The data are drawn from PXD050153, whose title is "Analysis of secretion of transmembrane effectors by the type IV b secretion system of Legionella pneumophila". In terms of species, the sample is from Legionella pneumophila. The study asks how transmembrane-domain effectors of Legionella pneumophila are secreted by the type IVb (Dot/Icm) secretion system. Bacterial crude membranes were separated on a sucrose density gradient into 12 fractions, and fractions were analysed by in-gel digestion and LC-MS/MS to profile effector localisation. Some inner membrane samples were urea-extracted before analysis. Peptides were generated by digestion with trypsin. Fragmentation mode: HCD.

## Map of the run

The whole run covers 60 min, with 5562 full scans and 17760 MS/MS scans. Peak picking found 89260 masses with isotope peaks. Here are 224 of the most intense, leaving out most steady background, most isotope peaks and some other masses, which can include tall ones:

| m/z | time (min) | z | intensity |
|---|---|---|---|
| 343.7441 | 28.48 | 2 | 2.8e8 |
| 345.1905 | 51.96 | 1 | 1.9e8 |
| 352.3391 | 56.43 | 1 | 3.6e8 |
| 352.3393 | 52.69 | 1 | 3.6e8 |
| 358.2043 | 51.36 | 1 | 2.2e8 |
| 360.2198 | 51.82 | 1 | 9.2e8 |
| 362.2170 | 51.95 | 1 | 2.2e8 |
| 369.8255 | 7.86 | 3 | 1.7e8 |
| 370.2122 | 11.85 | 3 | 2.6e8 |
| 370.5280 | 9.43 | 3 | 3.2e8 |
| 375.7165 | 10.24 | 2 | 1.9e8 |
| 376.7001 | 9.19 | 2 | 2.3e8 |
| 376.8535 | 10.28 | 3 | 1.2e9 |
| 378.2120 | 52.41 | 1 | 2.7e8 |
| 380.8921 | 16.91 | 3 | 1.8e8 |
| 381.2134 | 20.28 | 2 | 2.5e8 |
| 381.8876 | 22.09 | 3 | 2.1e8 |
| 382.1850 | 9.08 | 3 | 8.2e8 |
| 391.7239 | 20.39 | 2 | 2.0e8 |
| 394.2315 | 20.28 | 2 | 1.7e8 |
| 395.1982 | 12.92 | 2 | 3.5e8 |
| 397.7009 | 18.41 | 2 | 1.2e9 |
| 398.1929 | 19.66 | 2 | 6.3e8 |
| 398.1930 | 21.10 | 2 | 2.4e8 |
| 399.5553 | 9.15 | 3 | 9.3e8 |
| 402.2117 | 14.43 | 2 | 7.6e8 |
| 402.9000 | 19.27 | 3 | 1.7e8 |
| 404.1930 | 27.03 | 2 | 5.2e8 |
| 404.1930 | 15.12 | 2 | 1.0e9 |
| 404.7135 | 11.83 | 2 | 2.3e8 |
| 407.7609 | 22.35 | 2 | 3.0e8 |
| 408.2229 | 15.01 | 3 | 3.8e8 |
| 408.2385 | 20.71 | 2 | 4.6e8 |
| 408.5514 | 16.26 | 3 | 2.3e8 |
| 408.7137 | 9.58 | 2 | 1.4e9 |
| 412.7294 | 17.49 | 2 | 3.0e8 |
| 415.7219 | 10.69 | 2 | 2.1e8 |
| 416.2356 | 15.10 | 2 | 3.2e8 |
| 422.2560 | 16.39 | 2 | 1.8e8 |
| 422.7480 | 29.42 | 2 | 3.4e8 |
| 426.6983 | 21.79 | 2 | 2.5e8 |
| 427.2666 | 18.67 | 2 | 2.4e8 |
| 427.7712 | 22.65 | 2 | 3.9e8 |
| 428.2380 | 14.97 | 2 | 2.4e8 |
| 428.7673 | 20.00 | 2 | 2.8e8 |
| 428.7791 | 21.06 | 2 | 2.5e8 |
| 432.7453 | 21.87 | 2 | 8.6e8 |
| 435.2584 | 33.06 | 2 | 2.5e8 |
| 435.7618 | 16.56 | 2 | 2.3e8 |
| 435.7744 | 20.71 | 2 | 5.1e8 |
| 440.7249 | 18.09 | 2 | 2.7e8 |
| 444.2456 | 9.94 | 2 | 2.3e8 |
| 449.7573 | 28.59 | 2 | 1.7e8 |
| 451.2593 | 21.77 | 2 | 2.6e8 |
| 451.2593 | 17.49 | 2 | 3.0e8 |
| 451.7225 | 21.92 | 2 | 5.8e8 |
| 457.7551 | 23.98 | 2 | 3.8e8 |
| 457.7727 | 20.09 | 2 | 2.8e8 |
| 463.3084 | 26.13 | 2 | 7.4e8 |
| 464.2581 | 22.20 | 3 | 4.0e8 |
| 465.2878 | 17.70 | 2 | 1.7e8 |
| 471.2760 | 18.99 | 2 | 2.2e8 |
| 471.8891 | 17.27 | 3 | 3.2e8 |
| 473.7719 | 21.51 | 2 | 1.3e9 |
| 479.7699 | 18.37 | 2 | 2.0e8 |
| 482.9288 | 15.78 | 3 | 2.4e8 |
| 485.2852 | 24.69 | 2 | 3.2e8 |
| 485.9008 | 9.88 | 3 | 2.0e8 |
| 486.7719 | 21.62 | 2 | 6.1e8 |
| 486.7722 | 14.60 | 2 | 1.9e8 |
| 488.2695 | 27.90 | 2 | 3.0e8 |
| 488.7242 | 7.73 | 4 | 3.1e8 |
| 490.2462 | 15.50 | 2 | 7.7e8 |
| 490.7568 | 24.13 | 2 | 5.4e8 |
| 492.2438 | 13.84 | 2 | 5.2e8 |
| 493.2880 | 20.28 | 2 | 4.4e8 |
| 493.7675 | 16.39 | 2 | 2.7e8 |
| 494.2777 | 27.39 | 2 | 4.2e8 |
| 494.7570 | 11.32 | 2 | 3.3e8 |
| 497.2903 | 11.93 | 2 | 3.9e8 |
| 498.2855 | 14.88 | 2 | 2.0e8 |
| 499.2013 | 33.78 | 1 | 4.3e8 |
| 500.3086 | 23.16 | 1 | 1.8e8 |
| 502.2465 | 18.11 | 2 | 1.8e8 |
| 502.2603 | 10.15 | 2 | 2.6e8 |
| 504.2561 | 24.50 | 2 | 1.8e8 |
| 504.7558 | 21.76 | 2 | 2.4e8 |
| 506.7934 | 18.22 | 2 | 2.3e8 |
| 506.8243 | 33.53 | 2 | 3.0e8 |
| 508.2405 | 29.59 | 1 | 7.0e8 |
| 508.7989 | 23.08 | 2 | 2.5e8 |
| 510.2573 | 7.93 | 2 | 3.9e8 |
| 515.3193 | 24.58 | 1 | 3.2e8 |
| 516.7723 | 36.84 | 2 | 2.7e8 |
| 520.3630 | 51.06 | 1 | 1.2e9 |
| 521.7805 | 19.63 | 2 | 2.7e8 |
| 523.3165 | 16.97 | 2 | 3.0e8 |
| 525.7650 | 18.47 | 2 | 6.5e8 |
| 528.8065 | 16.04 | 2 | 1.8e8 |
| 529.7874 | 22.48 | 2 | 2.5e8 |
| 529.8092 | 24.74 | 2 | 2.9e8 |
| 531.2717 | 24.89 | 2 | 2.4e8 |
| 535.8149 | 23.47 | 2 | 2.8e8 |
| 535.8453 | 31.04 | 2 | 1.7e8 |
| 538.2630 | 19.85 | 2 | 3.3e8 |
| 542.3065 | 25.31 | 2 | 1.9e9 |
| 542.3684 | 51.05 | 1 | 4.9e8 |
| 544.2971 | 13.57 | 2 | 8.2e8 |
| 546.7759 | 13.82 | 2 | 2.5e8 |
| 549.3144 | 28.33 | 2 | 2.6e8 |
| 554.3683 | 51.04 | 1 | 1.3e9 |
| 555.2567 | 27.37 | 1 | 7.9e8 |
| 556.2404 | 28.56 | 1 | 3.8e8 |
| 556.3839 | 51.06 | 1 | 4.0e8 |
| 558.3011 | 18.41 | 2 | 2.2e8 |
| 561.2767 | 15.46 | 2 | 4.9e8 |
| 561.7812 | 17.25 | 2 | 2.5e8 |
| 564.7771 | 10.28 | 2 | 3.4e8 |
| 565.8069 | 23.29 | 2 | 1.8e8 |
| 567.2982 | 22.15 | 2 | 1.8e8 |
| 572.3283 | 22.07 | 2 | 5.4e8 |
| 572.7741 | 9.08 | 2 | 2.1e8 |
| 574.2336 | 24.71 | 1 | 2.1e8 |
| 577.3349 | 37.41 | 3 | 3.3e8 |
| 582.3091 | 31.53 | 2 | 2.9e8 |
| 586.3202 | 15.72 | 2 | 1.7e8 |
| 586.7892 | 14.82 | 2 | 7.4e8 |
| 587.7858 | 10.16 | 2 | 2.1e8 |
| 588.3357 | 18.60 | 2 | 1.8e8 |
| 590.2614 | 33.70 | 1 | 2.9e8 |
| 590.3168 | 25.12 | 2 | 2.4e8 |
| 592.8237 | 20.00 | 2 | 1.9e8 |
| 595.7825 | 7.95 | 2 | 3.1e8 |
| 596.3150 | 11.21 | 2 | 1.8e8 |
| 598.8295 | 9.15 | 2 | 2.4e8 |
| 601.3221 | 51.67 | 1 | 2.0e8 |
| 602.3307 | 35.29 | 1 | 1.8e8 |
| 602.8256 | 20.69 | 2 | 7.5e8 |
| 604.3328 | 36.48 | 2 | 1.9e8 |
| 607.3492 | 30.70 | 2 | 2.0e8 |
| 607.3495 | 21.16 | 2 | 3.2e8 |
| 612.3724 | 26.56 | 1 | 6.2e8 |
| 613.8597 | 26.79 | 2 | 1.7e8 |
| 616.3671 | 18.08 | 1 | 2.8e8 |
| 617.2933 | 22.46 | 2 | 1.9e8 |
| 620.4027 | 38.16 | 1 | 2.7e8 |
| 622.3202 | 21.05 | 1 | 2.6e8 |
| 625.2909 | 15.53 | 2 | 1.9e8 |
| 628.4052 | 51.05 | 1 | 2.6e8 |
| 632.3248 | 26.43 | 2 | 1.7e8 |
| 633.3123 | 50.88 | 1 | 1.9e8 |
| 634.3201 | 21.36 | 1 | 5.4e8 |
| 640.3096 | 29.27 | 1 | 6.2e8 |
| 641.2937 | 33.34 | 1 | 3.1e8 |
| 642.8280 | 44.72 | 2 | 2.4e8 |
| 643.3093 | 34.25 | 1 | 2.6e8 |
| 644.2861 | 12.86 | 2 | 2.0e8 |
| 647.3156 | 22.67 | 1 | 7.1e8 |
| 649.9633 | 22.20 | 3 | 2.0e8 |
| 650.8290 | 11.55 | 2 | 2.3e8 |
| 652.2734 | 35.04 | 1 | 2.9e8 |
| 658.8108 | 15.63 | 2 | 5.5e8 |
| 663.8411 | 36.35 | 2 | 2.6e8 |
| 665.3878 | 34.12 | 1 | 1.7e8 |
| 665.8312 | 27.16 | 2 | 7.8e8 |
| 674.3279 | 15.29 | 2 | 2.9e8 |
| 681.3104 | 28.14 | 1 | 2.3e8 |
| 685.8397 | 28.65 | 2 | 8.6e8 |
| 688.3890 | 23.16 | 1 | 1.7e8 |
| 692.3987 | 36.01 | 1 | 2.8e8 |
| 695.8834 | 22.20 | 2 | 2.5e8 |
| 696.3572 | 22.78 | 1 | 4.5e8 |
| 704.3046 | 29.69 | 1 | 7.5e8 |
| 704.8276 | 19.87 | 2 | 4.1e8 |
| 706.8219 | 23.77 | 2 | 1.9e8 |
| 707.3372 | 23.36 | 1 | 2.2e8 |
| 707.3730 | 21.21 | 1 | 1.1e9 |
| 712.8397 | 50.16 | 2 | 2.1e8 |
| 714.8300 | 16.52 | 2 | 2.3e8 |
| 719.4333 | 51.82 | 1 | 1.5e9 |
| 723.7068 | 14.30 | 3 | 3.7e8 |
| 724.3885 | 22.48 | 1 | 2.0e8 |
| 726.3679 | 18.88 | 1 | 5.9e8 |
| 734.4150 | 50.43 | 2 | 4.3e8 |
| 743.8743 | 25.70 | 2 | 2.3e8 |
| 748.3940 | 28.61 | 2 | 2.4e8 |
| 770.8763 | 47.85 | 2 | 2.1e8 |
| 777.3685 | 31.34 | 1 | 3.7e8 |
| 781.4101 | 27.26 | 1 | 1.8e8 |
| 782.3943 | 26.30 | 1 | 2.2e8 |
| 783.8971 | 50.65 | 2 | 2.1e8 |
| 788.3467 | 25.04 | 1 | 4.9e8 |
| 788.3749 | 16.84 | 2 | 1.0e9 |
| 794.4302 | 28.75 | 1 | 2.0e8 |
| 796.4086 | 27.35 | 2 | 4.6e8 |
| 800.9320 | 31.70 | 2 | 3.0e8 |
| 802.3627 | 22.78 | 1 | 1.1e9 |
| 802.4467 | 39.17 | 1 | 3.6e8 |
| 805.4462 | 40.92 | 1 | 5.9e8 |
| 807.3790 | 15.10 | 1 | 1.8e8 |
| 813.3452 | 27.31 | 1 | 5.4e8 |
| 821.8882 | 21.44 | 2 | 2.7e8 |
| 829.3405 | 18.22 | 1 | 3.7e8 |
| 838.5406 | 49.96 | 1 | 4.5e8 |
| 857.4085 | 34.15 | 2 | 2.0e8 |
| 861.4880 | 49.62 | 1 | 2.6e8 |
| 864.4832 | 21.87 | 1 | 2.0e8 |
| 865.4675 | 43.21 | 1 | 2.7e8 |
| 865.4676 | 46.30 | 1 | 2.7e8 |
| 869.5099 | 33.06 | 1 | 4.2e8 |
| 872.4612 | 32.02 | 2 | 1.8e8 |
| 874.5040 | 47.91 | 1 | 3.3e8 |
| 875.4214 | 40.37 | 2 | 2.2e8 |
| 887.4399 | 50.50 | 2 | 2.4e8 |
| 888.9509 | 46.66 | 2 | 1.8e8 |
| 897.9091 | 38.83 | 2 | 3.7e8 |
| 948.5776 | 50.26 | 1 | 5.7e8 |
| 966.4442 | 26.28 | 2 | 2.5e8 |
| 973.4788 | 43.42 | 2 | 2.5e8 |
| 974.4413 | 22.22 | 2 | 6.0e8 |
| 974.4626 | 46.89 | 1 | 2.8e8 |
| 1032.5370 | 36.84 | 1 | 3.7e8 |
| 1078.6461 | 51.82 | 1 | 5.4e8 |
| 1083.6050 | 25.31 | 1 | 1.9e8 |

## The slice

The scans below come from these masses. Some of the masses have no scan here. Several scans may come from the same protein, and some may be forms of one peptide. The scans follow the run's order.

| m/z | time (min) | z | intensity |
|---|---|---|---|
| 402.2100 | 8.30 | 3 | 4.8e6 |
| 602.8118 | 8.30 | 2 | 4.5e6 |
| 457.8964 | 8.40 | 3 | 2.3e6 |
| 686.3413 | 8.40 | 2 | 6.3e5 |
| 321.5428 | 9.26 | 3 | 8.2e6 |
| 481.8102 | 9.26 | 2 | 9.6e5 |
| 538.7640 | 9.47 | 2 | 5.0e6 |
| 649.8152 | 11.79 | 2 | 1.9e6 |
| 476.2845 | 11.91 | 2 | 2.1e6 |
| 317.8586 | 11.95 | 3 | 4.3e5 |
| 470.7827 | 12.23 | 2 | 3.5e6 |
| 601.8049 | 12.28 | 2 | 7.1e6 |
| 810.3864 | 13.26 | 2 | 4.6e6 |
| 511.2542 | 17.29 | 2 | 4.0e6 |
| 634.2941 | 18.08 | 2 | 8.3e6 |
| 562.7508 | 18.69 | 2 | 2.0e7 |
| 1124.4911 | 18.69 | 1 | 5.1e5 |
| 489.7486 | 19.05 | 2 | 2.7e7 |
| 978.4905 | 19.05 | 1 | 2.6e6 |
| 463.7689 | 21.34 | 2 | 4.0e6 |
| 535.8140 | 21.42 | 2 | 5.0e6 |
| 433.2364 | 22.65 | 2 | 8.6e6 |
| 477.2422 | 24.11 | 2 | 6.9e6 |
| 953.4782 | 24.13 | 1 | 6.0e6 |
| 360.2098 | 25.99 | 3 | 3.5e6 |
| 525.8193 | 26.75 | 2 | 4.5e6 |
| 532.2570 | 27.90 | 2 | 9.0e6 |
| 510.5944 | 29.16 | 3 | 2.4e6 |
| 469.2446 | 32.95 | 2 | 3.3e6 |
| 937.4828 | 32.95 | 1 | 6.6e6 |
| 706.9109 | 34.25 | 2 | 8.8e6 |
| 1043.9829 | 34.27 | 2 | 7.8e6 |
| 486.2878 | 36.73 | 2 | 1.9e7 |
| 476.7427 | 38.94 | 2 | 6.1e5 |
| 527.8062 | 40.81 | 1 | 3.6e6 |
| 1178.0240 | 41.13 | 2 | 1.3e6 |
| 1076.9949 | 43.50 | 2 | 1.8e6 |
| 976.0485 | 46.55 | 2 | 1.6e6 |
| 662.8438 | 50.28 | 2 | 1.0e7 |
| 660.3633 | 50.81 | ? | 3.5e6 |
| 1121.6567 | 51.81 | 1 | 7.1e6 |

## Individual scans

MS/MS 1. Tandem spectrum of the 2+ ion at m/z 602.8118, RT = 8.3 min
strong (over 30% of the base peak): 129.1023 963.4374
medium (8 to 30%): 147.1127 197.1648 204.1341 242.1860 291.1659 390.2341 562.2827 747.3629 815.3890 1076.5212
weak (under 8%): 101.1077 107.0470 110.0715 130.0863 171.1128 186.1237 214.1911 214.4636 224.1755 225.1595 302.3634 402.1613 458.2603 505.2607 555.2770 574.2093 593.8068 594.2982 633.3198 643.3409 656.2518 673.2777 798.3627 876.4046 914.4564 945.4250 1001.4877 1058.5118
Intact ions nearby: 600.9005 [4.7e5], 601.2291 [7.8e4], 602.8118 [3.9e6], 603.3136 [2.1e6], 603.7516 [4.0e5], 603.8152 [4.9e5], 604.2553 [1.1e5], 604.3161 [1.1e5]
Annotated peaks: 147.1127 y1; 204.1341 y2; 291.1659 y3; 390.2341 y4; 505.2607 y5; 562.2827 y6; 633.3198 y7; 747.3629 y8; 876.4046 y9; 963.4374 y10; 1076.5212 y11; 242.1860 b2; 458.2603 b4; 643.3409 b6; 815.3890 b8; 914.4564 b9; 1001.4877 b10; 1058.5118 b11; 129.1023 y1-18; 130.0863 y1-17; 186.1237 y2-18; 945.4250 y10-18; 224.1755 b2-18; 225.1595 b2-17; 555.2770 b5-17; 798.3627 b8-17; 101.1077 a1; 214.1911 a2; 593.8068 precursor-18^2+; 594.2982 precursor-17^2+; 402.1613 internal SENA
Proposed sequence: KISENAGDVSGK (0.99)
Protein: Type IVB secretion system protein DotA (dotA, A0AAN5SZI3)

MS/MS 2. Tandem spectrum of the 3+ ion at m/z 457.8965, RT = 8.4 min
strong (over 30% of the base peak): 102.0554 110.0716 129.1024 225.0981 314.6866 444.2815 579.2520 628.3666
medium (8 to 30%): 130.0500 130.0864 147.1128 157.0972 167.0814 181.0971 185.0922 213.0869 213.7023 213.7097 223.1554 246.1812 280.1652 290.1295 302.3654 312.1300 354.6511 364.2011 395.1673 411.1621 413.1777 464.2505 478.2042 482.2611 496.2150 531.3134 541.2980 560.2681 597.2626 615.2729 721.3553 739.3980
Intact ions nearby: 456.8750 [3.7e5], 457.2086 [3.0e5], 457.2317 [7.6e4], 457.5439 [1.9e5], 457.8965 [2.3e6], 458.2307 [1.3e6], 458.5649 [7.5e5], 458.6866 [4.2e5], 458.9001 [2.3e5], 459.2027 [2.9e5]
Annotated peaks: 147.1128 y1; 246.1812 y2; 444.2815 y4; 531.3134 y5; 628.3666 y6; 314.6866 y6^2+; 225.0981 b2; 312.1300 b3; 413.1777 b4; 615.2729 b6; 129.1024 y1-18; 130.0864 y1-17; 739.3980 y7-18; 395.1673 b4-18; 496.2150 b5-18; 597.2626 b6-18; 157.0972 internal PS-28; 167.0814 internal PS-18; 185.0922 internal PS; 482.2611 internal PSPTV; 102.0554 imm(E); 110.0716 imm(H)
Proposed sequence: SHSTTTEPSPTVK (0.99)
Protein: Dot/Icm T4SS effector MavL (mavL, A0AAN5PF29)

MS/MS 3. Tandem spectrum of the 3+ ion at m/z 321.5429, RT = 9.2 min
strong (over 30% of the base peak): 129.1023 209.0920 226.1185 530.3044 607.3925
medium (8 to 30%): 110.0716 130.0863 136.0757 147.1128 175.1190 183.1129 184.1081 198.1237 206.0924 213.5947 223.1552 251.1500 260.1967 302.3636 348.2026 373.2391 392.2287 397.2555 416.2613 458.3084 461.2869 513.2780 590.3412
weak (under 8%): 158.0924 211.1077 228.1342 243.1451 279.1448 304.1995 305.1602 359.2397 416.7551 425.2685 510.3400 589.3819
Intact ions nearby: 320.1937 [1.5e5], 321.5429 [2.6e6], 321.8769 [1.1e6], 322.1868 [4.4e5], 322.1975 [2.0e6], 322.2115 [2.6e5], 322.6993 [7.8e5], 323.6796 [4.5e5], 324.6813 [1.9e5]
Annotated peaks: 147.1128 y1; 260.1967 y2; 397.2555 y3; 510.3400 y4; 607.3925 y5; 304.1995 y5^2+; 425.2685 y7^2+; 228.1342 b2; 129.1023 y1-18; 130.0863 y1-17; 416.7551 y7-17^2+; 211.1077 b2-17; 348.2026 internal PIH; 461.2869 internal PIHI; 110.0716 imm(H)
Proposed sequence: INKPIHIK (0.99)
Protein: DUF4442 domain-containing protein (JBK99_08360, A0AAN5TAH2)

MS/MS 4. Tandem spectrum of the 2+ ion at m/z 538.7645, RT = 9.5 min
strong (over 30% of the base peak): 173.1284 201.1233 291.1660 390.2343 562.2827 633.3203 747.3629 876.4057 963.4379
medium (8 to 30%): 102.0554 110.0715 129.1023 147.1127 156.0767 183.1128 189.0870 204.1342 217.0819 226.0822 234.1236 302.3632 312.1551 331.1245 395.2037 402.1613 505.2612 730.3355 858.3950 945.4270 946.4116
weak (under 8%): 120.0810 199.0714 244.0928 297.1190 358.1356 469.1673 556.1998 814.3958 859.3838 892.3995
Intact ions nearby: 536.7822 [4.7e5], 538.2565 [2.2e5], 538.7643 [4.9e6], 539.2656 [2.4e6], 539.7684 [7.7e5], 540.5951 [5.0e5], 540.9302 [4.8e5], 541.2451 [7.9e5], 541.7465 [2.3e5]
Compared with scan 1, the neutral mass is about 128.09 Da lighter. The peaks in common include scan 1's y3, y4, y5, y6, y7, y8, y9 and y10.
Annotated peaks: 147.1127 y1; 204.1342 y2; 291.1660 y3; 390.2343 y4; 505.2612 y5; 562.2827 y6; 633.3203 y7; 747.3629 y8; 876.4057 y9; 963.4379 y10; 201.1233 b2; 129.1023 y1-18; 730.3355 y8-17; 858.3950 y9-18; 859.3838 y9-17; 945.4270 y10-18; 946.4116 y10-17; 183.1128 b2-18; 312.1551 b3-18; 173.1284 a2; 189.0870 internal SE-28; 199.0714 internal SE-18; 217.0819 internal SE; 226.0822 internal EN-18; 244.0928 internal EN; 331.1245 internal SEN; 358.1356 internal NAGD; 402.1613 internal SENA; 102.0554 imm(E)
Proposed sequence: ISENAGDVSGK (0.99)
Protein: Type IVB secretion system protein DotA (dotA, A0AAN5SZI3)

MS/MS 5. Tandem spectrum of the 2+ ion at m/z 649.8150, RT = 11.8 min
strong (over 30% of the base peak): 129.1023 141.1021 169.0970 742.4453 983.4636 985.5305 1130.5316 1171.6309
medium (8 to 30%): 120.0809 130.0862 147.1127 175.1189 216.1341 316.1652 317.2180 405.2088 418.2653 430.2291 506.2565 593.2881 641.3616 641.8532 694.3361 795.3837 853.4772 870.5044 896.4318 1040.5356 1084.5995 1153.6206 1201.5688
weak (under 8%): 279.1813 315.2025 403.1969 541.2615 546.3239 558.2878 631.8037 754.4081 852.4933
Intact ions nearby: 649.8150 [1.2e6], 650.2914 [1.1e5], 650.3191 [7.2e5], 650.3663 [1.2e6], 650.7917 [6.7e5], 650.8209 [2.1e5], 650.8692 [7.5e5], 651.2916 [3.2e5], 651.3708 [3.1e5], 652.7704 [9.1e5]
Annotated peaks: 147.1127 y1; 405.2088 y4; 506.2565 y5; 593.2881 y6; 694.3361 y7; 795.3837 y8; 896.4318 y9; 983.4636 y10; 1130.5316 y11; 1201.5688 y12; 169.0970 b2; 316.1652 b3; 403.1969 b4; 129.1023 y1-18; 130.0862 y1-17; 216.1341 y2-18; 141.1021 a2; 120.0809 imm(F)
Proposed sequence: PAFSTTTSTGNSK (0.99)
Protein: Type IVB secretion system protein DotA (dotA, A0AAN5SZI3)

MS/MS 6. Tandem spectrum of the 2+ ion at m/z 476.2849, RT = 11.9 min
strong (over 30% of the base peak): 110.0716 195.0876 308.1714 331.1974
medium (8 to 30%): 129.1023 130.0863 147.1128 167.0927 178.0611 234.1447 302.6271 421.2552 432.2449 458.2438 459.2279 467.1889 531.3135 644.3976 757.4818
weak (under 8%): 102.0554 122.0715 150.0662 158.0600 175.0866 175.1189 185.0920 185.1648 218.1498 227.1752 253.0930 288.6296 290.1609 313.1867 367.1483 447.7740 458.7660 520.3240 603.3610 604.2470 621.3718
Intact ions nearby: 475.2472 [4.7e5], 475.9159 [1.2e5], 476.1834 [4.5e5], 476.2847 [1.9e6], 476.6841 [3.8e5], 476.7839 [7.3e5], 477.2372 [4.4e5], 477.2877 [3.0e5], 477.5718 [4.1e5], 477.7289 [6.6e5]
Annotated peaks: 147.1128 y1; 234.1447 y2; 331.1974 y3; 432.2449 y4; 531.3135 y5; 644.3976 y6; 757.4818 y7; 447.7740 y8^2+; 195.0876 b2; 308.1714 b3; 421.2552 b4; 520.3240 b5; 621.3718 b6; 129.1023 y1-18; 130.0863 y1-17; 313.1867 y3-18; 290.1609 b3-18; 603.3610 b6-18; 167.0927 a2; 185.0920 internal PS; 227.1752 internal IL; 110.0716 imm(H)
Proposed sequence: GHILVTPSK (0.99)
Protein: ABC transporter permease (JBJ86_03380, A0AAN5PFD0)

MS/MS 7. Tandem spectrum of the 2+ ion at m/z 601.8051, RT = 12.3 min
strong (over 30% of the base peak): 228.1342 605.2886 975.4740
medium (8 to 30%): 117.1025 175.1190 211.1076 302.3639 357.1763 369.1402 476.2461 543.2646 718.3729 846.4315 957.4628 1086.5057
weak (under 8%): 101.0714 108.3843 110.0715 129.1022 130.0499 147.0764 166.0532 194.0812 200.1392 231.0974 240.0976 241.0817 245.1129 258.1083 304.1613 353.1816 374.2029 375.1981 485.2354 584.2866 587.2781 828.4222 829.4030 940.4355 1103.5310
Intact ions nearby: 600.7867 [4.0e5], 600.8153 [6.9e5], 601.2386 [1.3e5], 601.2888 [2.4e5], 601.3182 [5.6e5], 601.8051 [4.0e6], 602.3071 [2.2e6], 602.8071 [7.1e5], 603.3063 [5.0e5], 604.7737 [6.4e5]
Annotated peaks: 175.1190 y1; 304.1613 y2; 375.1981 y3; 476.2461 y4; 605.2886 y5; 718.3729 y6; 846.4315 y7; 975.4740 y8; 1103.5310 y9; 228.1342 b2; 357.1763 b3; 485.2354 b4; 587.2781 y5-18; 829.4030 y7-17; 957.4628 y8-18; 1086.5057 y9-17; 543.2646 y9-18^2+; 211.1076 b2-17; 200.1392 a2; 231.0974 internal ET; 240.0976 internal QE-18; 258.1083 internal QE; 101.0714 imm(Q)
Proposed sequence: VQEQLETAER (0.99)
Protein: ATP synthase subunit b (atpF, Q5ZWN6)

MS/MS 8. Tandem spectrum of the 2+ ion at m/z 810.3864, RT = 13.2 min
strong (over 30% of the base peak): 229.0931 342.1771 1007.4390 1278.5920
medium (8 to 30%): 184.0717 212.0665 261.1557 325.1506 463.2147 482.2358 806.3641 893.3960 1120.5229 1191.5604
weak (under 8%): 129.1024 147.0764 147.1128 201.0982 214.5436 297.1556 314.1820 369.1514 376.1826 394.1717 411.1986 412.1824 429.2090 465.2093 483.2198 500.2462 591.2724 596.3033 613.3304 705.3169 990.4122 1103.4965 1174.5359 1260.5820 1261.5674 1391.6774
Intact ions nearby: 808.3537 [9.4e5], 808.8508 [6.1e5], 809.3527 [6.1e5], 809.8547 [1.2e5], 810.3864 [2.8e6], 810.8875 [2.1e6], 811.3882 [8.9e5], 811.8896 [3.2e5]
Annotated peaks: 147.1128 y1; 261.1557 y2; 376.1826 y3; 463.2147 y4; 591.2724 y5; 705.3169 y6; 806.3641 y7; 893.3960 y8; 1007.4390 y9; 1120.5229 y10; 1191.5604 y11; 1278.5920 y12; 1391.6774 y13; 229.0931 b2; 342.1771 b3; 429.2090 b4; 500.2462 b5; 613.3304 b6; 129.1024 y1-18; 990.4122 y9-17; 1103.4965 y10-17; 1174.5359 y11-17; 1260.5820 y12-18; 1261.5674 y12-17; 212.0665 b2-17; 325.1506 b3-17; 411.1986 b4-18; 412.1824 b4-17; 482.2358 b5-18; 483.2198 b5-17; 596.3033 b6-17; 201.0982 a2; 314.1820 a3
Proposed sequence: NNISALNSTNQSDNK (0.99)
Protein: Type IVB secretion system protein DotA (dotA, A0AAN5SZI3)

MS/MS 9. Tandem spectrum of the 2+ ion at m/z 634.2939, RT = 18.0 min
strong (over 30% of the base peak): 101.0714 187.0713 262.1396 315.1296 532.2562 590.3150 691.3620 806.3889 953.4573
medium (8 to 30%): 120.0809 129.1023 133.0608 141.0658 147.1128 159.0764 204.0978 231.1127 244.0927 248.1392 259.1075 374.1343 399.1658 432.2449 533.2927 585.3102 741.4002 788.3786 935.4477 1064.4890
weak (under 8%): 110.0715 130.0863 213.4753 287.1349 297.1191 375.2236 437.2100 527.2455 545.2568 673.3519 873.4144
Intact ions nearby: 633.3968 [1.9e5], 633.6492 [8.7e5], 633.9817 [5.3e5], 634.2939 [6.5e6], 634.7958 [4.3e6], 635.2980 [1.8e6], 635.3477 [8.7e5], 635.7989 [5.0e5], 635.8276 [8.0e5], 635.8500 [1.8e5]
Annotated peaks: 147.1128 y1; 262.1396 y2; 375.2236 y3; 432.2449 y4; 533.2927 y5; 590.3150 y6; 691.3620 y7; 806.3889 y8; 953.4573 y9; 187.0713 b2; 315.1296 b3; 129.1023 y1-18; 130.0863 y1-17; 673.3519 y7-18; 788.3786 y8-18; 935.4477 y9-18; 1064.4890 y10-17; 532.2562 y10-18^2+; 297.1191 b3-18; 159.0764 a2; 287.1349 a3; 244.0927 internal DQ; 101.0714 imm(Q); 120.0809 imm(F)
Proposed sequence: ADQFDTGTGLDK (0.99)
Protein: Type IVB secretion system protein DotA (dotA, A0AAN5SZI3)

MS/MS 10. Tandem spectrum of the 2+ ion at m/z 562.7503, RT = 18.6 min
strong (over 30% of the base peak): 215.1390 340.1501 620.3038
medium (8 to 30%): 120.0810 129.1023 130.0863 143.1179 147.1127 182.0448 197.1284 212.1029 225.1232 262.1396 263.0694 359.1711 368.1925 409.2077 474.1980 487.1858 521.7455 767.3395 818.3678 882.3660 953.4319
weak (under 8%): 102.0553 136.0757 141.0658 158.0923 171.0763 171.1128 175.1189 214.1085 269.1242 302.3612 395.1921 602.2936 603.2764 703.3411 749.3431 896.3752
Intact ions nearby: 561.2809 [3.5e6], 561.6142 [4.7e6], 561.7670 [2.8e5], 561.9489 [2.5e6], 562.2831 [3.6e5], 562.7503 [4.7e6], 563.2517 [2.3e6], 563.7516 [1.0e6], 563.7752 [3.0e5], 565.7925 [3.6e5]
Annotated peaks: 147.1127 y1; 262.1396 y2; 409.2077 y3; 620.3038 y5; 767.3395 y6; 882.3660 y7; 129.1023 y1-18; 130.0863 y1-17; 602.2936 y5-18; 603.2764 y5-17; 703.3411 y6-64; 818.3678 y7-64; 225.1232 b2-18; 340.1501 b3-18; 487.1858 b4-18; 102.0553 a1; 215.1390 a2; 212.1029 internal PN; 263.0694 internal DM[Oxidation]; 359.1711 internal PNF; 474.1980 internal PNFD; 120.0810 imm(F)
Proposed sequence: ELDM[Oxidation]PNFDK (0.99)
Protein: Type IVB secretion system protein DotA (dotA, A0AAN5SZI3)

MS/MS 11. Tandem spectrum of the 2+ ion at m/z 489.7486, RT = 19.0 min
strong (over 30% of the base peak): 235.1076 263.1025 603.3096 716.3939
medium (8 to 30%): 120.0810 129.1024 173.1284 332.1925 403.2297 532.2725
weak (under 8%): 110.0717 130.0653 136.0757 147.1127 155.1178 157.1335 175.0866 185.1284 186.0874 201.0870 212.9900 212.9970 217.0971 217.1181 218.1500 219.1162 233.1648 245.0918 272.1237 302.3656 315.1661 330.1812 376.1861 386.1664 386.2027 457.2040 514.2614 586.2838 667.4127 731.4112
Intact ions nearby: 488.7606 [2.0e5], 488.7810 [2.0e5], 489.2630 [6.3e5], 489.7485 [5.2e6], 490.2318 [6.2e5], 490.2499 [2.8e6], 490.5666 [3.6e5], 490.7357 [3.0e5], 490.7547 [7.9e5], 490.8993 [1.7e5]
Annotated peaks: 147.1127 y1; 218.1500 y2; 332.1925 y3; 403.2297 y4; 532.2725 y5; 603.3096 y6; 716.3939 y7; 263.1025 b2; 376.1861 b3; 129.1024 y1-18; 315.1661 y3-17; 386.2027 y4-17; 514.2614 y5-18; 586.2838 y6-17; 245.0918 b2-18; 235.1076 a2; 157.1335 internal IA-28; 185.1284 internal IA; 186.0874 internal AN; 201.0870 internal AE; 272.1237 internal AEA; 386.1664 internal AEAN; 120.0810 imm(F)
Proposed sequence: DFIAEANAK (0.99)
Protein: Type IVB secretion system protein DotA (dotA, A0AAN5SZI3)

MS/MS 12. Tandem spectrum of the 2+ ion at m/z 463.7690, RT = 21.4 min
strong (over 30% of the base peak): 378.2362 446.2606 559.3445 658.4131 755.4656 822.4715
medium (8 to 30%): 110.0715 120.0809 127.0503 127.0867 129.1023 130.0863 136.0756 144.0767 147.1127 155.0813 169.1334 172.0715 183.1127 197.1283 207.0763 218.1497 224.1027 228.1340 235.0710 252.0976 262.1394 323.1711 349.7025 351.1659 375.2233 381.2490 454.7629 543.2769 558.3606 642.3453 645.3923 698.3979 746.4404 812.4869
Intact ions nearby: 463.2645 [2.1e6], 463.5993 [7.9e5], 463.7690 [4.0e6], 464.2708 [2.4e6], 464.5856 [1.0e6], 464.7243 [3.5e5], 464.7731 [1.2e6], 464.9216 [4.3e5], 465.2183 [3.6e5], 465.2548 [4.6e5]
Annotated peaks: 147.1127 y1; 262.1394 y2; 375.2233 y3; 446.2606 y4; 559.3445 y5; 658.4131 y6; 755.4656 y7; 378.2362 y7^2+; 812.4869 y8; 172.0715 b2; 129.1023 y1-18; 130.0863 y1-17; 252.0976 b3-17; 351.1659 b4-17; 144.0767 a2; 454.7629 precursor-18^2+; 127.0867 internal GP-28; 155.0813 internal GP; 169.1334 internal PV-28; 197.1283 internal PV; 381.2490 internal PVLA
Proposed sequence: NGPVLALDK (0.99)
Protein: Dot/Icm T4SS effector MavL (mavL, A0AAN5PF29)

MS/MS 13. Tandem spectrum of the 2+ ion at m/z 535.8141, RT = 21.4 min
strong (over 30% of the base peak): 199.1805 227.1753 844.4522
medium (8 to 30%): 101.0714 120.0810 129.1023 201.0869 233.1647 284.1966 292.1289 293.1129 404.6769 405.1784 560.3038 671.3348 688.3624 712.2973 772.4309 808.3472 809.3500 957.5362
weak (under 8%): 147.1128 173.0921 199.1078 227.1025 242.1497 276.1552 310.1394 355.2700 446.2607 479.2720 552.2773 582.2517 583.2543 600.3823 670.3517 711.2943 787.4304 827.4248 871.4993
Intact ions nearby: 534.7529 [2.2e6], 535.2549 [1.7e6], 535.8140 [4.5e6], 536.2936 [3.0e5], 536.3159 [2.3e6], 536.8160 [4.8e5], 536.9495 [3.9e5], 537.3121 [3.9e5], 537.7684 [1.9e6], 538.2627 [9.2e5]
Annotated peaks: 147.1128 y1; 276.1552 y2; 446.2607 y4; 560.3038 y5; 688.3624 y6; 787.4304 y7; 844.4522 y8; 957.5362 y9; 479.2720 y9^2+; 227.1753 b2; 284.1966 b3; 129.1023 y1-18; 670.3517 y6-18; 671.3348 y6-17; 827.4248 y8-17; 199.1805 a2; 101.0714 imm(Q)
Proposed sequence: LLGVQNGIEK (0.99)
Protein: ABC transporter permease (JBJ86_03380, A0AAN5PFD0)

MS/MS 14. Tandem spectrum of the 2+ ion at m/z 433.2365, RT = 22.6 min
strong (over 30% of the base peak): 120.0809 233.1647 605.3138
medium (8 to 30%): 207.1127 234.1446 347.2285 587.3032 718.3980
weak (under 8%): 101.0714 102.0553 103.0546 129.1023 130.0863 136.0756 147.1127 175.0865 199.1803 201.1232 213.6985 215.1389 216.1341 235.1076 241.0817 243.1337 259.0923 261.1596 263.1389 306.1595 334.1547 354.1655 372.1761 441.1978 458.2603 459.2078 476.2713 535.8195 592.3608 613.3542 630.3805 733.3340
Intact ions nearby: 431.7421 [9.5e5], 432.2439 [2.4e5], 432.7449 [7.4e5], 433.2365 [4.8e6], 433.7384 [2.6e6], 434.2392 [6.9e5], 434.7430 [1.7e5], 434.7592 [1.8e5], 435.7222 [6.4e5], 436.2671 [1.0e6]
Annotated peaks: 147.1127 y1; 234.1446 y2; 347.2285 y3; 476.2713 y4; 605.3138 y5; 718.3980 y6; 261.1596 b2; 129.1023 y1-18; 130.0863 y1-17; 216.1341 y2-18; 458.2603 y4-18; 587.3032 y5-18; 233.1647 a2; 201.1232 internal LS; 215.1389 internal LE-28; 241.0817 internal EE-18; 243.1337 internal LE; 259.0923 internal EE; 354.1655 internal LEE-18; 372.1761 internal LEE; 459.2078 internal EELS; 102.0553 imm(E); 120.0809 imm(F)
Proposed sequence: FLEELSK (0.70); FLEEISK (0.30)
I/L variants: identical fragment masses.
Protein: Dot/Icm T4SS effector MavL (mavL, A0AAN5PF29)

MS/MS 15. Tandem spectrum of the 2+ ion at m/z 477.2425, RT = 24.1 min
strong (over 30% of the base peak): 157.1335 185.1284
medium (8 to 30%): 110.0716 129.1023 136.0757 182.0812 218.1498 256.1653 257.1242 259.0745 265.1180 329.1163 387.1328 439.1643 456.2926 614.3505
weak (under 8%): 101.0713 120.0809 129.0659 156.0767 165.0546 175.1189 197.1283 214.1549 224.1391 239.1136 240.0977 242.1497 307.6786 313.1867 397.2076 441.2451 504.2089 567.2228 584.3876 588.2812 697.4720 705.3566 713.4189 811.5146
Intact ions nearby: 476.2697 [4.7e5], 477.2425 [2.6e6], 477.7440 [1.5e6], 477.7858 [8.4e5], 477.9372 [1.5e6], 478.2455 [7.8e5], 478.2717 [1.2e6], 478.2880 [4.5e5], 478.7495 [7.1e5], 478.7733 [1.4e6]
Annotated peaks: 182.0812 y1; 329.1163 y2; 185.1284 b2; 256.1653 b3; 265.1180 y2-64; 439.1643 y3-18; 567.2228 y4-18; 705.3566 y6-64; 157.1335 a2; 214.1549 internal IQ-28; 242.1497 internal IQ; 257.1242 internal QQ; 313.1867 internal AIQ; 441.2451 internal AIQQ; 101.0713 imm(Q); 136.0757 imm(Y)
Proposed sequence: AIAIQQM[Oxidation]Y (0.98)
Protein: Type IVB secretion system protein DotA (dotA, A0AAN5SZI3)

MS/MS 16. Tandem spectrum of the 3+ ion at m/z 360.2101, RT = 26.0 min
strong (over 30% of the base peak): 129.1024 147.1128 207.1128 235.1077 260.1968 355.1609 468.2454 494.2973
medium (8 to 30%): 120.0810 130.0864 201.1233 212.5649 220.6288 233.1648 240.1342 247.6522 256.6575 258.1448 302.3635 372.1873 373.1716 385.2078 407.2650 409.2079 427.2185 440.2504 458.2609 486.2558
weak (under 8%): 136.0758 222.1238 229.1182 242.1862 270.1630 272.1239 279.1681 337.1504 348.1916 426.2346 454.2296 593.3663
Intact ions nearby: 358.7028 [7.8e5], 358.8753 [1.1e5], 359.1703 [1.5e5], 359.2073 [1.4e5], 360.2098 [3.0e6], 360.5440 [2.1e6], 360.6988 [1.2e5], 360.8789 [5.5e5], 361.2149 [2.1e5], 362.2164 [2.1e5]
Annotated peaks: 147.1128 y1; 260.1968 y2; 407.2650 y3; 494.2973 y4; 247.6522 y4^2+; 593.3663 y5; 258.1448 b2; 373.1716 b3; 486.2558 b4; 129.1024 y1-18; 130.0864 y1-17; 242.1862 y2-18; 240.1342 b2-18; 355.1609 b3-18; 468.2454 b4-18; 458.2609 a4; 201.1233 internal DI-28; 207.1128 internal SF-28; 229.1182 internal DI; 235.1077 internal SF; 348.1916 internal SFI; 120.0810 imm(F)
Proposed sequence: EKDIVSFIK (0.99)
Protein: ABC transporter permease (JBJ86_03380, A0AAN5PFD0)

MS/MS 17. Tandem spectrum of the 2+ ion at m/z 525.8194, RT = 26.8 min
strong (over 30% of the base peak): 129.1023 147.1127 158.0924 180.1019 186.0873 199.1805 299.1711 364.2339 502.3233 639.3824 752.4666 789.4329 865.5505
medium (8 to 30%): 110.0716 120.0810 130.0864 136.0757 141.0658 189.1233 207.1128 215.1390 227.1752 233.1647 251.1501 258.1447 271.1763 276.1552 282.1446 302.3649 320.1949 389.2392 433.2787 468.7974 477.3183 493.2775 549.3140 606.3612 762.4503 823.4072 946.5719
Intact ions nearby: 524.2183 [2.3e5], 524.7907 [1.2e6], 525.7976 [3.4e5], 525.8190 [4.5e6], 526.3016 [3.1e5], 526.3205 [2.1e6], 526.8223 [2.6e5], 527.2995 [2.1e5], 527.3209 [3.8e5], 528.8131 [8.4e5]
Annotated peaks: 147.1127 y1; 276.1552 y2; 389.2392 y3; 502.3233 y4; 639.3824 y5; 320.1949 y5^2+; 752.4666 y6; 865.5505 y7; 433.2787 y7^2+; 468.7974 y8^2+; 186.0873 b2; 299.1711 b3; 549.3140 b5; 129.1023 y1-18; 130.0864 y1-17; 258.1447 y2-18; 282.1446 b3-17; 158.0924 a2; 271.1763 a3; 199.1805 internal LI-28; 227.1752 internal LI; 251.1501 internal IH; 364.2339 internal LIH; 477.3183 internal LIHI; 493.2775 internal HILE; 110.0716 imm(H)
Proposed sequence: NALIHILEK (0.99)
Protein: Dot/Icm T4SS effector MavL (mavL, A0AAN5PF29)

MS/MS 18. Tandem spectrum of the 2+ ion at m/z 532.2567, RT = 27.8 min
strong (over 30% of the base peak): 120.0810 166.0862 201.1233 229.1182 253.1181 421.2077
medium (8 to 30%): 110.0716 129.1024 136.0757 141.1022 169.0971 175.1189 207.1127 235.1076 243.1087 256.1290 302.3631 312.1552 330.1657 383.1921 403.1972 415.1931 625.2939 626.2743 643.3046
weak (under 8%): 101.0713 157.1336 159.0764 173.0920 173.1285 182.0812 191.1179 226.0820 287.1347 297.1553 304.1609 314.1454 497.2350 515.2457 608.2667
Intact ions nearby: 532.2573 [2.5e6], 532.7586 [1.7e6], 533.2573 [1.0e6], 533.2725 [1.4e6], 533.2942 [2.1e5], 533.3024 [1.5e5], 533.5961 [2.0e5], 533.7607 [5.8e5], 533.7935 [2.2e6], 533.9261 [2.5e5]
Annotated peaks: 166.0862 y1; 253.1181 y2; 421.2077 y4; 229.1182 b2; 330.1657 b3; 515.2457 b5; 643.3046 b6; 235.1076 y2-18; 403.1972 y4-18; 312.1552 b3-18; 383.1921 b4-18; 497.2350 b5-18; 625.2939 b6-18; 626.2743 b6-17; 201.1233 a2; 141.1022 internal PA-28; 159.0764 internal AS; 169.0971 internal PA; 173.0920 internal TA; 243.1087 internal NQ; 256.1290 internal PAS; 287.1347 internal TAN; 297.1553 internal QPA; 314.1454 internal ANQ; 415.1931 internal TANQ; 101.0713 imm(Q); 120.0810 imm(F)
Proposed sequence: DLTANQPASF (0.50); DITANQPASF (0.50)
I/L variants: identical fragment masses.
Protein: Type IVB secretion system protein DotA (dotA, A0AAN5SZI3)

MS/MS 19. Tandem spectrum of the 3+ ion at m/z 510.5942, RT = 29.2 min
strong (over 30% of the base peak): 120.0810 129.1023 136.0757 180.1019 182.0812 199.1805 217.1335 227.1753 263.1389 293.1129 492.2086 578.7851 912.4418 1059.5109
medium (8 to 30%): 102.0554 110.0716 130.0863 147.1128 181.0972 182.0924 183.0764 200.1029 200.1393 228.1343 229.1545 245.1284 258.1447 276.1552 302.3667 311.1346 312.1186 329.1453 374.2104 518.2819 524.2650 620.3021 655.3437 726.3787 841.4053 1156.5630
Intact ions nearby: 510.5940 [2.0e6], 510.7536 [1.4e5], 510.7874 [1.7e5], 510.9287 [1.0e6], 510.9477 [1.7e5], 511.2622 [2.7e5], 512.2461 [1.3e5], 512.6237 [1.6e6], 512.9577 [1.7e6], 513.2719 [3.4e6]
Annotated peaks: 147.1128 y1; 276.1552 y2; 518.2819 y4; 655.3437 y5; 726.3787 y6; 841.4053 y7; 912.4418 y8; 1059.5109 y9; 1156.5630 y10; 578.7851 y10^2+; 227.1753 b2; 374.2104 b3; 129.1023 y1-18; 130.0863 y1-17; 258.1447 y2-18; 199.1805 a2; 217.1335 internal PF-28; 245.1284 internal PF; 102.0554 imm(E); 110.0716 imm(H); 120.0810 imm(F)
Proposed sequence: LLM[Oxidation]PFADAHLEEK (0.99)
Protein: ATP synthase subunit b (atpF, Q5ZWN6)

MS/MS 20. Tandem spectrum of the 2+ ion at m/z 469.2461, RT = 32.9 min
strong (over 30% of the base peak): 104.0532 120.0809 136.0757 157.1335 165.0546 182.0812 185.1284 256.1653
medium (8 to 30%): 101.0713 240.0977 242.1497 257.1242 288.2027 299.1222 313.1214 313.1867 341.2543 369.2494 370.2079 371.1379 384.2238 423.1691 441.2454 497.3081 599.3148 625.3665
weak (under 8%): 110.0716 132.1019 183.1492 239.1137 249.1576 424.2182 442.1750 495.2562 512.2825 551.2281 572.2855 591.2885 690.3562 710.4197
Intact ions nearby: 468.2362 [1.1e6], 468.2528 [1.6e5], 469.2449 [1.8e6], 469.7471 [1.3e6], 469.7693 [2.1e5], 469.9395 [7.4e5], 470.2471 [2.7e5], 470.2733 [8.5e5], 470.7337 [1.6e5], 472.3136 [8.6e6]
Relative to scan 15, the neutral mass is about 15.99 Da lighter. Recurring here: scan 15's b2, b3 and y1. Shifted by that mass: that scan's y2 to 313.1214.
Annotated peaks: 182.0812 y1; 313.1214 y2; 185.1284 b2; 256.1653 b3; 369.2494 b4; 497.3081 b5; 625.3665 b6; 423.1691 y3-18; 551.2281 y4-18; 157.1335 a2; 341.2543 a4; 242.1497 internal IQ; 257.1242 internal QQ; 313.1867 internal AIQ; 370.2079 internal IQQ; 441.2454 internal AIQQ; 101.0713 imm(Q); 104.0532 imm(M); 136.0757 imm(Y)
Proposed sequence: AIAIQQMY (0.99)
Protein: Type IVB secretion system protein DotA (dotA, A0AAN5SZI3)

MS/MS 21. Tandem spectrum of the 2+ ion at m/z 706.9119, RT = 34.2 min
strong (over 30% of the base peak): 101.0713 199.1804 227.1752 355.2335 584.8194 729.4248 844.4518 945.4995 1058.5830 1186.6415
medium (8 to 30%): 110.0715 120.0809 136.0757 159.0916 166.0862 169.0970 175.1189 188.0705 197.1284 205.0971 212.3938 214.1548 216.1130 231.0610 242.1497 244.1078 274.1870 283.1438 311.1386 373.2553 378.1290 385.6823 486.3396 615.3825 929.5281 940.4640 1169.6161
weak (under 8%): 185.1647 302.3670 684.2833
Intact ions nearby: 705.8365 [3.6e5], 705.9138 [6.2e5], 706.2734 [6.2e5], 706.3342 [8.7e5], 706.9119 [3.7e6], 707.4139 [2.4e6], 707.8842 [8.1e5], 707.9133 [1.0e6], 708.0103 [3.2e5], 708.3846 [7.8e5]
Annotated peaks: 175.1189 y1; 274.1870 y2; 373.2553 y3; 486.3396 y4; 615.3825 y5; 729.4248 y6; 844.4518 y7; 945.4995 y8; 1058.5830 y9; 1186.6415 y10; 227.1752 b2; 355.2335 b3; 1169.6161 y10-17; 584.8194 y10-18^2+; 199.1804 a2; 214.1548 internal IQ-28; 242.1497 internal IQ; 101.0713 imm(Q)
Proposed sequence: LIQLTDNEIVVR (0.99)
Protein: DUF4442 domain-containing protein (JBK99_08360, A0AAN5TAH2)

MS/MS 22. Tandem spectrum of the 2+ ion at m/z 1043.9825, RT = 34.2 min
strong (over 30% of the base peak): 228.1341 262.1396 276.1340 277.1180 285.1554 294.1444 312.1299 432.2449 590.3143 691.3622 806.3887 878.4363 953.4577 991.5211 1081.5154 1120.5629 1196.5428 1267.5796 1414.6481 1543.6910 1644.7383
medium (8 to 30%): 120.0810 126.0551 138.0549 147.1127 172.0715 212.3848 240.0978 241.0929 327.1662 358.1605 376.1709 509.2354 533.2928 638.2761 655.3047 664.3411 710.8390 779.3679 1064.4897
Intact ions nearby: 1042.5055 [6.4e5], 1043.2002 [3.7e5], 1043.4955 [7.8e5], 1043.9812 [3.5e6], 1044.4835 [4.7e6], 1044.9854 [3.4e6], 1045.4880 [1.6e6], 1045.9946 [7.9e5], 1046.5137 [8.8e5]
Against scan 9, the neutral mass is about 819.38 Da heavier. The peaks in common include scan 9's y1, y2, y4, y5, y6, y7, y8 and y9.
Annotated peaks: 147.1127 y1; 262.1396 y2; 432.2449 y4; 533.2928 y5; 590.3143 y6; 691.3622 y7; 806.3887 y8; 953.4577 y9; 1081.5154 y10; 1196.5428 y11; 1267.5796 y12; 1414.6481 y13; 1543.6910 y14; 1644.7383 y15; 228.1341 b2; 285.1554 b3; 1064.4897 y10-17; 655.3047 b7-18; 172.0715 internal NG; 276.1340 internal QF; 277.1180 internal EF; 120.0810 imm(F)
Proposed sequence: LNGSATEFADQFDTGTGLDK (0.99)
Protein: Type IVB secretion system protein DotA (dotA, A0AAN5SZI3)

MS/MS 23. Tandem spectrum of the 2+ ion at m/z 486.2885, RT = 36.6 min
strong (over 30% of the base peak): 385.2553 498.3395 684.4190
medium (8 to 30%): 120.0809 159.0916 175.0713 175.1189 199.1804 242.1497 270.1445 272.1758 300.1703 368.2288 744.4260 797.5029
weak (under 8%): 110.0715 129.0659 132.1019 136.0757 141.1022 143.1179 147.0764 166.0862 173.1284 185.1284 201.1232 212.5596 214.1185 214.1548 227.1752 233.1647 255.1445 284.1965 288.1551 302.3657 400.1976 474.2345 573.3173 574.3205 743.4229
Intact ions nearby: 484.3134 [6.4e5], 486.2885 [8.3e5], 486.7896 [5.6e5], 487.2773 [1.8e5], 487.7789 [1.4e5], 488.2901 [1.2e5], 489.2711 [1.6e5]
Annotated peaks: 175.1189 y1; 385.2553 y3; 498.3395 y4; 684.4190 y5; 797.5029 y6; 175.0713 b2; 288.1551 b3; 474.2345 b4; 368.2288 y3-17; 270.1445 b3-18; 147.0764 a2; 173.1284 internal SI-28; 201.1232 internal SI; 272.1758 internal IW-28; 300.1703 internal IW; 159.0916 imm(W)
Proposed sequence: SSIWIPLR (0.99)
Protein: Type IVB secretion system protein DotA (dotA, A0AAN5SZI3)

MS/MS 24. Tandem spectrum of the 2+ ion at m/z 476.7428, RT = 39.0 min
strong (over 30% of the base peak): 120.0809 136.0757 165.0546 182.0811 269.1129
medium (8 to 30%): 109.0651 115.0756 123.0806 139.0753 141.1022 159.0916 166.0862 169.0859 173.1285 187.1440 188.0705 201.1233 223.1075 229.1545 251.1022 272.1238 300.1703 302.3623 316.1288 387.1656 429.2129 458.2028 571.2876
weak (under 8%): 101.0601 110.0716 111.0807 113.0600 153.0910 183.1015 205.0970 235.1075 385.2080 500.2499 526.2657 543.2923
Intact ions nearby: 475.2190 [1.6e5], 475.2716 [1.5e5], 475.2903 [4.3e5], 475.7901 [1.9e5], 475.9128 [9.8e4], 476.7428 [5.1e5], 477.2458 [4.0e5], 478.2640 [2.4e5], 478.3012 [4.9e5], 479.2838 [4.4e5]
Annotated peaks: 182.0811 y1; 269.1129 y2; 300.1703 b2; 429.2129 b3; 500.2499 b4; 571.2876 b5; 251.1022 y2-18; 543.2923 a5; 173.1285 internal LS-28; 201.1233 internal LS; 272.1238 internal EAA; 316.1288 internal WE; 385.2080 internal EAAL; 387.1656 internal WEA; 458.2028 internal WEAA; 136.0757 imm(Y); 159.0916 imm(W)
Proposed sequence: IWEAALSY (0.99)
Protein: Type IVB secretion system protein DotA (dotA, A0AAN5SZI3)

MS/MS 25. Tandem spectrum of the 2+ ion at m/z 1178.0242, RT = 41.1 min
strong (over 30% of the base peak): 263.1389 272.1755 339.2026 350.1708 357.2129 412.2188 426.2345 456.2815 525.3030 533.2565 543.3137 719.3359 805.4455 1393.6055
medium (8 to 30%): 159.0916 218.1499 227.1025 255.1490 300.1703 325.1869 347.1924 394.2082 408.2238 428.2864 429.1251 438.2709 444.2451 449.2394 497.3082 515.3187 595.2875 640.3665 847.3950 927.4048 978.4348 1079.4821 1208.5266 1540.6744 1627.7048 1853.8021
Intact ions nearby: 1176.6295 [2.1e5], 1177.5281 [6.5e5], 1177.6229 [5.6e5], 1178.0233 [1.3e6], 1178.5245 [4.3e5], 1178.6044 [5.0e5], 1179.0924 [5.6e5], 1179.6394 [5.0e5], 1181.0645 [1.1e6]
Annotated peaks: 218.1499 y2; 347.1924 y3; 533.2565 y5; 719.3359 y6; 847.3950 y7; 978.4348 y8; 1079.4821 y9; 1208.5266 y10; 1393.6055 y12; 1540.6744 y13; 1627.7048 y14; 1853.8021 y16; 927.4048 y16^2+; 300.1703 b2; 272.1755 a2; 159.0916 imm(W)
Proposed sequence: WIGGSPESFGQETMQWGEEAK with an M+1 precursor (0.99)
Protein: Type IVB secretion system protein DotA (dotA, A0AAN5SZI3)

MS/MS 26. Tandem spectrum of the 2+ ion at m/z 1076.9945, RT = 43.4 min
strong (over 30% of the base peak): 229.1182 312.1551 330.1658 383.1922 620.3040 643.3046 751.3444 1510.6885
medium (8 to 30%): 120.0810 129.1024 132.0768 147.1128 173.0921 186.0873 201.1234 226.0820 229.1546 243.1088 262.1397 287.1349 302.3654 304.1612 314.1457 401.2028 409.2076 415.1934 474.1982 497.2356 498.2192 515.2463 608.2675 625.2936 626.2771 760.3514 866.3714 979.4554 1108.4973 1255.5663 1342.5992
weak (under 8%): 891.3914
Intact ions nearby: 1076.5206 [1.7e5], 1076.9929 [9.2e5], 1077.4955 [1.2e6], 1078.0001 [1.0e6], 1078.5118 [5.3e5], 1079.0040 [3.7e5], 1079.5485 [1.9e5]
Compared with scan 10, this peptide measures about 1028.49 Da heavier. Shared peaks include scan 10's y1, y2, y3 and y5.
Annotated peaks: 147.1128 y1; 262.1397 y2; 409.2076 y3; 620.3040 y5; 751.3444 y6; 866.3714 y7; 979.4554 y8; 1108.4973 y9; 1255.5663 y10; 1342.5992 y11; 1510.6885 y13; 229.1182 b2; 330.1658 b3; 401.2028 b4; 515.2463 b5; 643.3046 b6; 129.1024 y1-18; 312.1551 b3-18; 383.1922 b4-18; 497.2356 b5-18; 498.2192 b5-17; 625.2936 b6-18; 626.2771 b6-17; 201.1234 a2; 173.0921 internal TA; 186.0873 internal AN; 243.1088 internal NQ; 287.1349 internal TAN; 314.1457 internal ANQ; 415.1934 internal TANQ; 474.1982 internal PNFD; 120.0810 imm(F)
Proposed sequence: DLTANQPASFELDMPNFDK (0.99)
Protein: Type IVB secretion system protein DotA (dotA, A0AAN5SZI3)

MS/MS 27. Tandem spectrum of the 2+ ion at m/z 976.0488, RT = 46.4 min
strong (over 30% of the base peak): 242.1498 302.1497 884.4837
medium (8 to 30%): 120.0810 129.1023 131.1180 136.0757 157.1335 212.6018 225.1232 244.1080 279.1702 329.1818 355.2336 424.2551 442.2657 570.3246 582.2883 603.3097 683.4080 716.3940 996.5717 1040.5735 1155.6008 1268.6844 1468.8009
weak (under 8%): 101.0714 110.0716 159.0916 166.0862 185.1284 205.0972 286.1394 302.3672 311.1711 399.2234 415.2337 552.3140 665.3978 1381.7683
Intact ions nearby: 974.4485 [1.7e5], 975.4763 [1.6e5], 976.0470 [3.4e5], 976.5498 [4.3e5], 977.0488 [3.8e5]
Annotated peaks: 603.3097 y6; 716.3940 y7; 884.4837 y9; 1040.5735 y11; 1155.6008 y12; 1268.6844 y13; 1381.7683 y14; 1468.8009 y15; 242.1498 b2; 355.2336 b3; 570.3246 b5; 683.4080 b6; 129.1023 y1-18; 225.1232 b2-17; 552.3140 b5-18; 665.3978 b6-18; 157.1335 internal AL-28; 185.1284 internal AL; 286.1394 internal IDG; 311.1711 internal IQS-18; 329.1818 internal IQS; 399.2234 internal LIDG; 442.2657 internal IQSL; 582.2883 internal PALGQD; 101.0714 imm(Q)
Proposed sequence: IQIQSLIDGVPALGQDGVK (0.99)
Protein: Type IVB secretion system protein DotA (dotA, A0AAN5SZI3)

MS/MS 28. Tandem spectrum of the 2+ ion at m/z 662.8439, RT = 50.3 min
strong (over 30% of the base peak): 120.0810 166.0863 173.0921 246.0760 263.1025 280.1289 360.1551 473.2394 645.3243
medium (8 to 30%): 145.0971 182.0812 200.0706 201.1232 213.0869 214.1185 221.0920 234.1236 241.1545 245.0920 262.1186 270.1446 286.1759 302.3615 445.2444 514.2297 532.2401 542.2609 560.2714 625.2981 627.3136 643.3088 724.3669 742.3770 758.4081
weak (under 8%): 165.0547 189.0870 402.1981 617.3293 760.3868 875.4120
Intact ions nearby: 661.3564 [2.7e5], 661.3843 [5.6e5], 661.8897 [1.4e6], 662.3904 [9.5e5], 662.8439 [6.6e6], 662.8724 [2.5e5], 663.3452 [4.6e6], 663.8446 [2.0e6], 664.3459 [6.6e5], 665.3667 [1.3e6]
Annotated peaks: 166.0863 y1; 280.1289 y2; 173.0921 b2; 286.1759 b3; 645.3243 b6; 758.4081 b7; 262.1186 y2-18; 263.1025 y2-17; 627.3136 b6-18; 145.0971 a2; 617.3293 a6; 189.0870 internal ST; 201.1232 internal IS; 213.0869 internal PD; 214.1185 internal VN; 360.1551 internal PDF; 402.1981 internal STVN; 473.2394 internal IPDF; 560.2714 internal PDFIS; 120.0810 imm(F)
Proposed sequence: TAIPDFISTVNF (0.99)
Protein: Type IVB secretion system protein DotA (dotA, A0AAN5SZI3)

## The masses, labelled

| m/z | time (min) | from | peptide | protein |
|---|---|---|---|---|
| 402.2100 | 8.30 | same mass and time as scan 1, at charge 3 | KISENAGDVSGK | dotA |
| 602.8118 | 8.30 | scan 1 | KISENAGDVSGK | dotA |
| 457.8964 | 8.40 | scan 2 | SHSTTTEPSPTVK | mavL |
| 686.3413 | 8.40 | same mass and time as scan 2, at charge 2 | SHSTTTEPSPTVK | mavL |
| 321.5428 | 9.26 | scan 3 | INKPIHIK | DUF4442 domain-containing protein (A0AAN5TAH2) |
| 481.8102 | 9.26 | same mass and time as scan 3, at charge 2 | INKPIHIK | DUF4442 domain-containing protein (A0AAN5TAH2) |
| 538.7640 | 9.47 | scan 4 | ISENAGDVSGK | dotA |
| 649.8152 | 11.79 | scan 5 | PAFSTTTSTGNSK | dotA |
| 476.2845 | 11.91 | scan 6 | GHILVTPSK | ABC transporter permease (A0AAN5PFD0) |
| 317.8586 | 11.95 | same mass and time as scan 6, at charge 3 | GHILVTPSK | ABC transporter permease (A0AAN5PFD0) |
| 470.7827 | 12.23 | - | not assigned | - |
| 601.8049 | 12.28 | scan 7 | VQEQLETAER | atpF |
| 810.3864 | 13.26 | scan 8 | NNISALNSTNQSDNK | dotA |
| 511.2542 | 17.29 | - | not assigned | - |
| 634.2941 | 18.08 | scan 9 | ADQFDTGTGLDK | dotA |
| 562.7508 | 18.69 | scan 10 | ELDM[Oxidation]PNFDK | dotA |
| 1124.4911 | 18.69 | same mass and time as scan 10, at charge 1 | ELDM[Oxidation]PNFDK | dotA |
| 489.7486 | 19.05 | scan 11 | DFIAEANAK | dotA |
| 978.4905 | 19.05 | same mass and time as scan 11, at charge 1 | DFIAEANAK | dotA |
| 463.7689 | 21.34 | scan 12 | NGPVLALDK | mavL |
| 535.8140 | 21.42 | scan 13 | LLGVQNGIEK | ABC transporter permease (A0AAN5PFD0) |
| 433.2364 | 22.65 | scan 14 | FLEELSK (I or L uncertain) | mavL |
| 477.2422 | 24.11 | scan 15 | AIAIQQM[Oxidation]Y | dotA |
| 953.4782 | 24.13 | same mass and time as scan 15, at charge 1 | AIAIQQM[Oxidation]Y | dotA |
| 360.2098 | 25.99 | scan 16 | EKDIVSFIK | ABC transporter permease (A0AAN5PFD0) |
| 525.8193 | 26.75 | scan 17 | NALIHILEK | mavL |
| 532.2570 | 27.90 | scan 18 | DLTANQPASF (I or L uncertain) | dotA |
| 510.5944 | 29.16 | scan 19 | LLM[Oxidation]PFADAHLEEK | atpF |
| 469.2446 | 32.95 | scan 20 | AIAIQQMY | dotA |
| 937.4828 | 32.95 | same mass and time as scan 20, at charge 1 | AIAIQQMY | dotA |
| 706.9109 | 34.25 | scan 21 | LIQLTDNEIVVR | DUF4442 domain-containing protein (A0AAN5TAH2) |
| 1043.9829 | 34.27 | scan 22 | LNGSATEFADQFDTGTGLDK | dotA |
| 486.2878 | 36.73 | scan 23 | SSIWIPLR | dotA |
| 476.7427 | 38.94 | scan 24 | IWEAALSY | dotA |
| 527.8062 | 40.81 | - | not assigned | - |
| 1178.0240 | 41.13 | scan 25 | WIGGSPESFGQETMQWGEEAK with an M+1 precursor | dotA |
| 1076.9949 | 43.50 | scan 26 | DLTANQPASFELDMPNFDK | dotA |
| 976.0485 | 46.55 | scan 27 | IQIQSLIDGVPALGQDGVK | dotA |
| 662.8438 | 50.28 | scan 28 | TAIPDFISTVNF | dotA |
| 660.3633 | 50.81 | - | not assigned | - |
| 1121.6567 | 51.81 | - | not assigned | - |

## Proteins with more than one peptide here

- Scans 1, 4, 5, 8, 9, 10, 11, 15, 18, 20, 22, 23, 24, 25, 26, 27 and 28: 16 peptides of Type IVB secretion system protein DotA (dotA, A0AAN5SZI3). These scans cover residues 99-106, 142-149, 228-239, 250-268, 285-299, 333-340, 355-367, 451-459, 474-493, 528-546, 943-963 and 1001-1012 of its 1048 residues.
- Scans 2, 12, 14 and 17: 4 peptides of Dot/Icm T4SS effector MavL (mavL, A0AAN5PF29). These scans cover residues 73-79, 241-249, 388-396 and 433-445 of its 455 residues.
- Scans 3 and 21: 2 peptides of DUF4442 domain-containing protein (JBK99_08360, A0AAN5TAH2). These scans cover residues 29-40 and 125-132 of its 157 residues.
- Scans 6, 13 and 16: 3 peptides of ABC transporter permease (JBJ86_03380, A0AAN5PFD0). These scans cover residues 220-238 and 247-255 of its 312 residues.
- Scans 7 and 19: 2 peptides of ATP synthase subunit b (atpF, Q5ZWN6). These scans cover residues 41-50 and 136-148 of its 247 residues.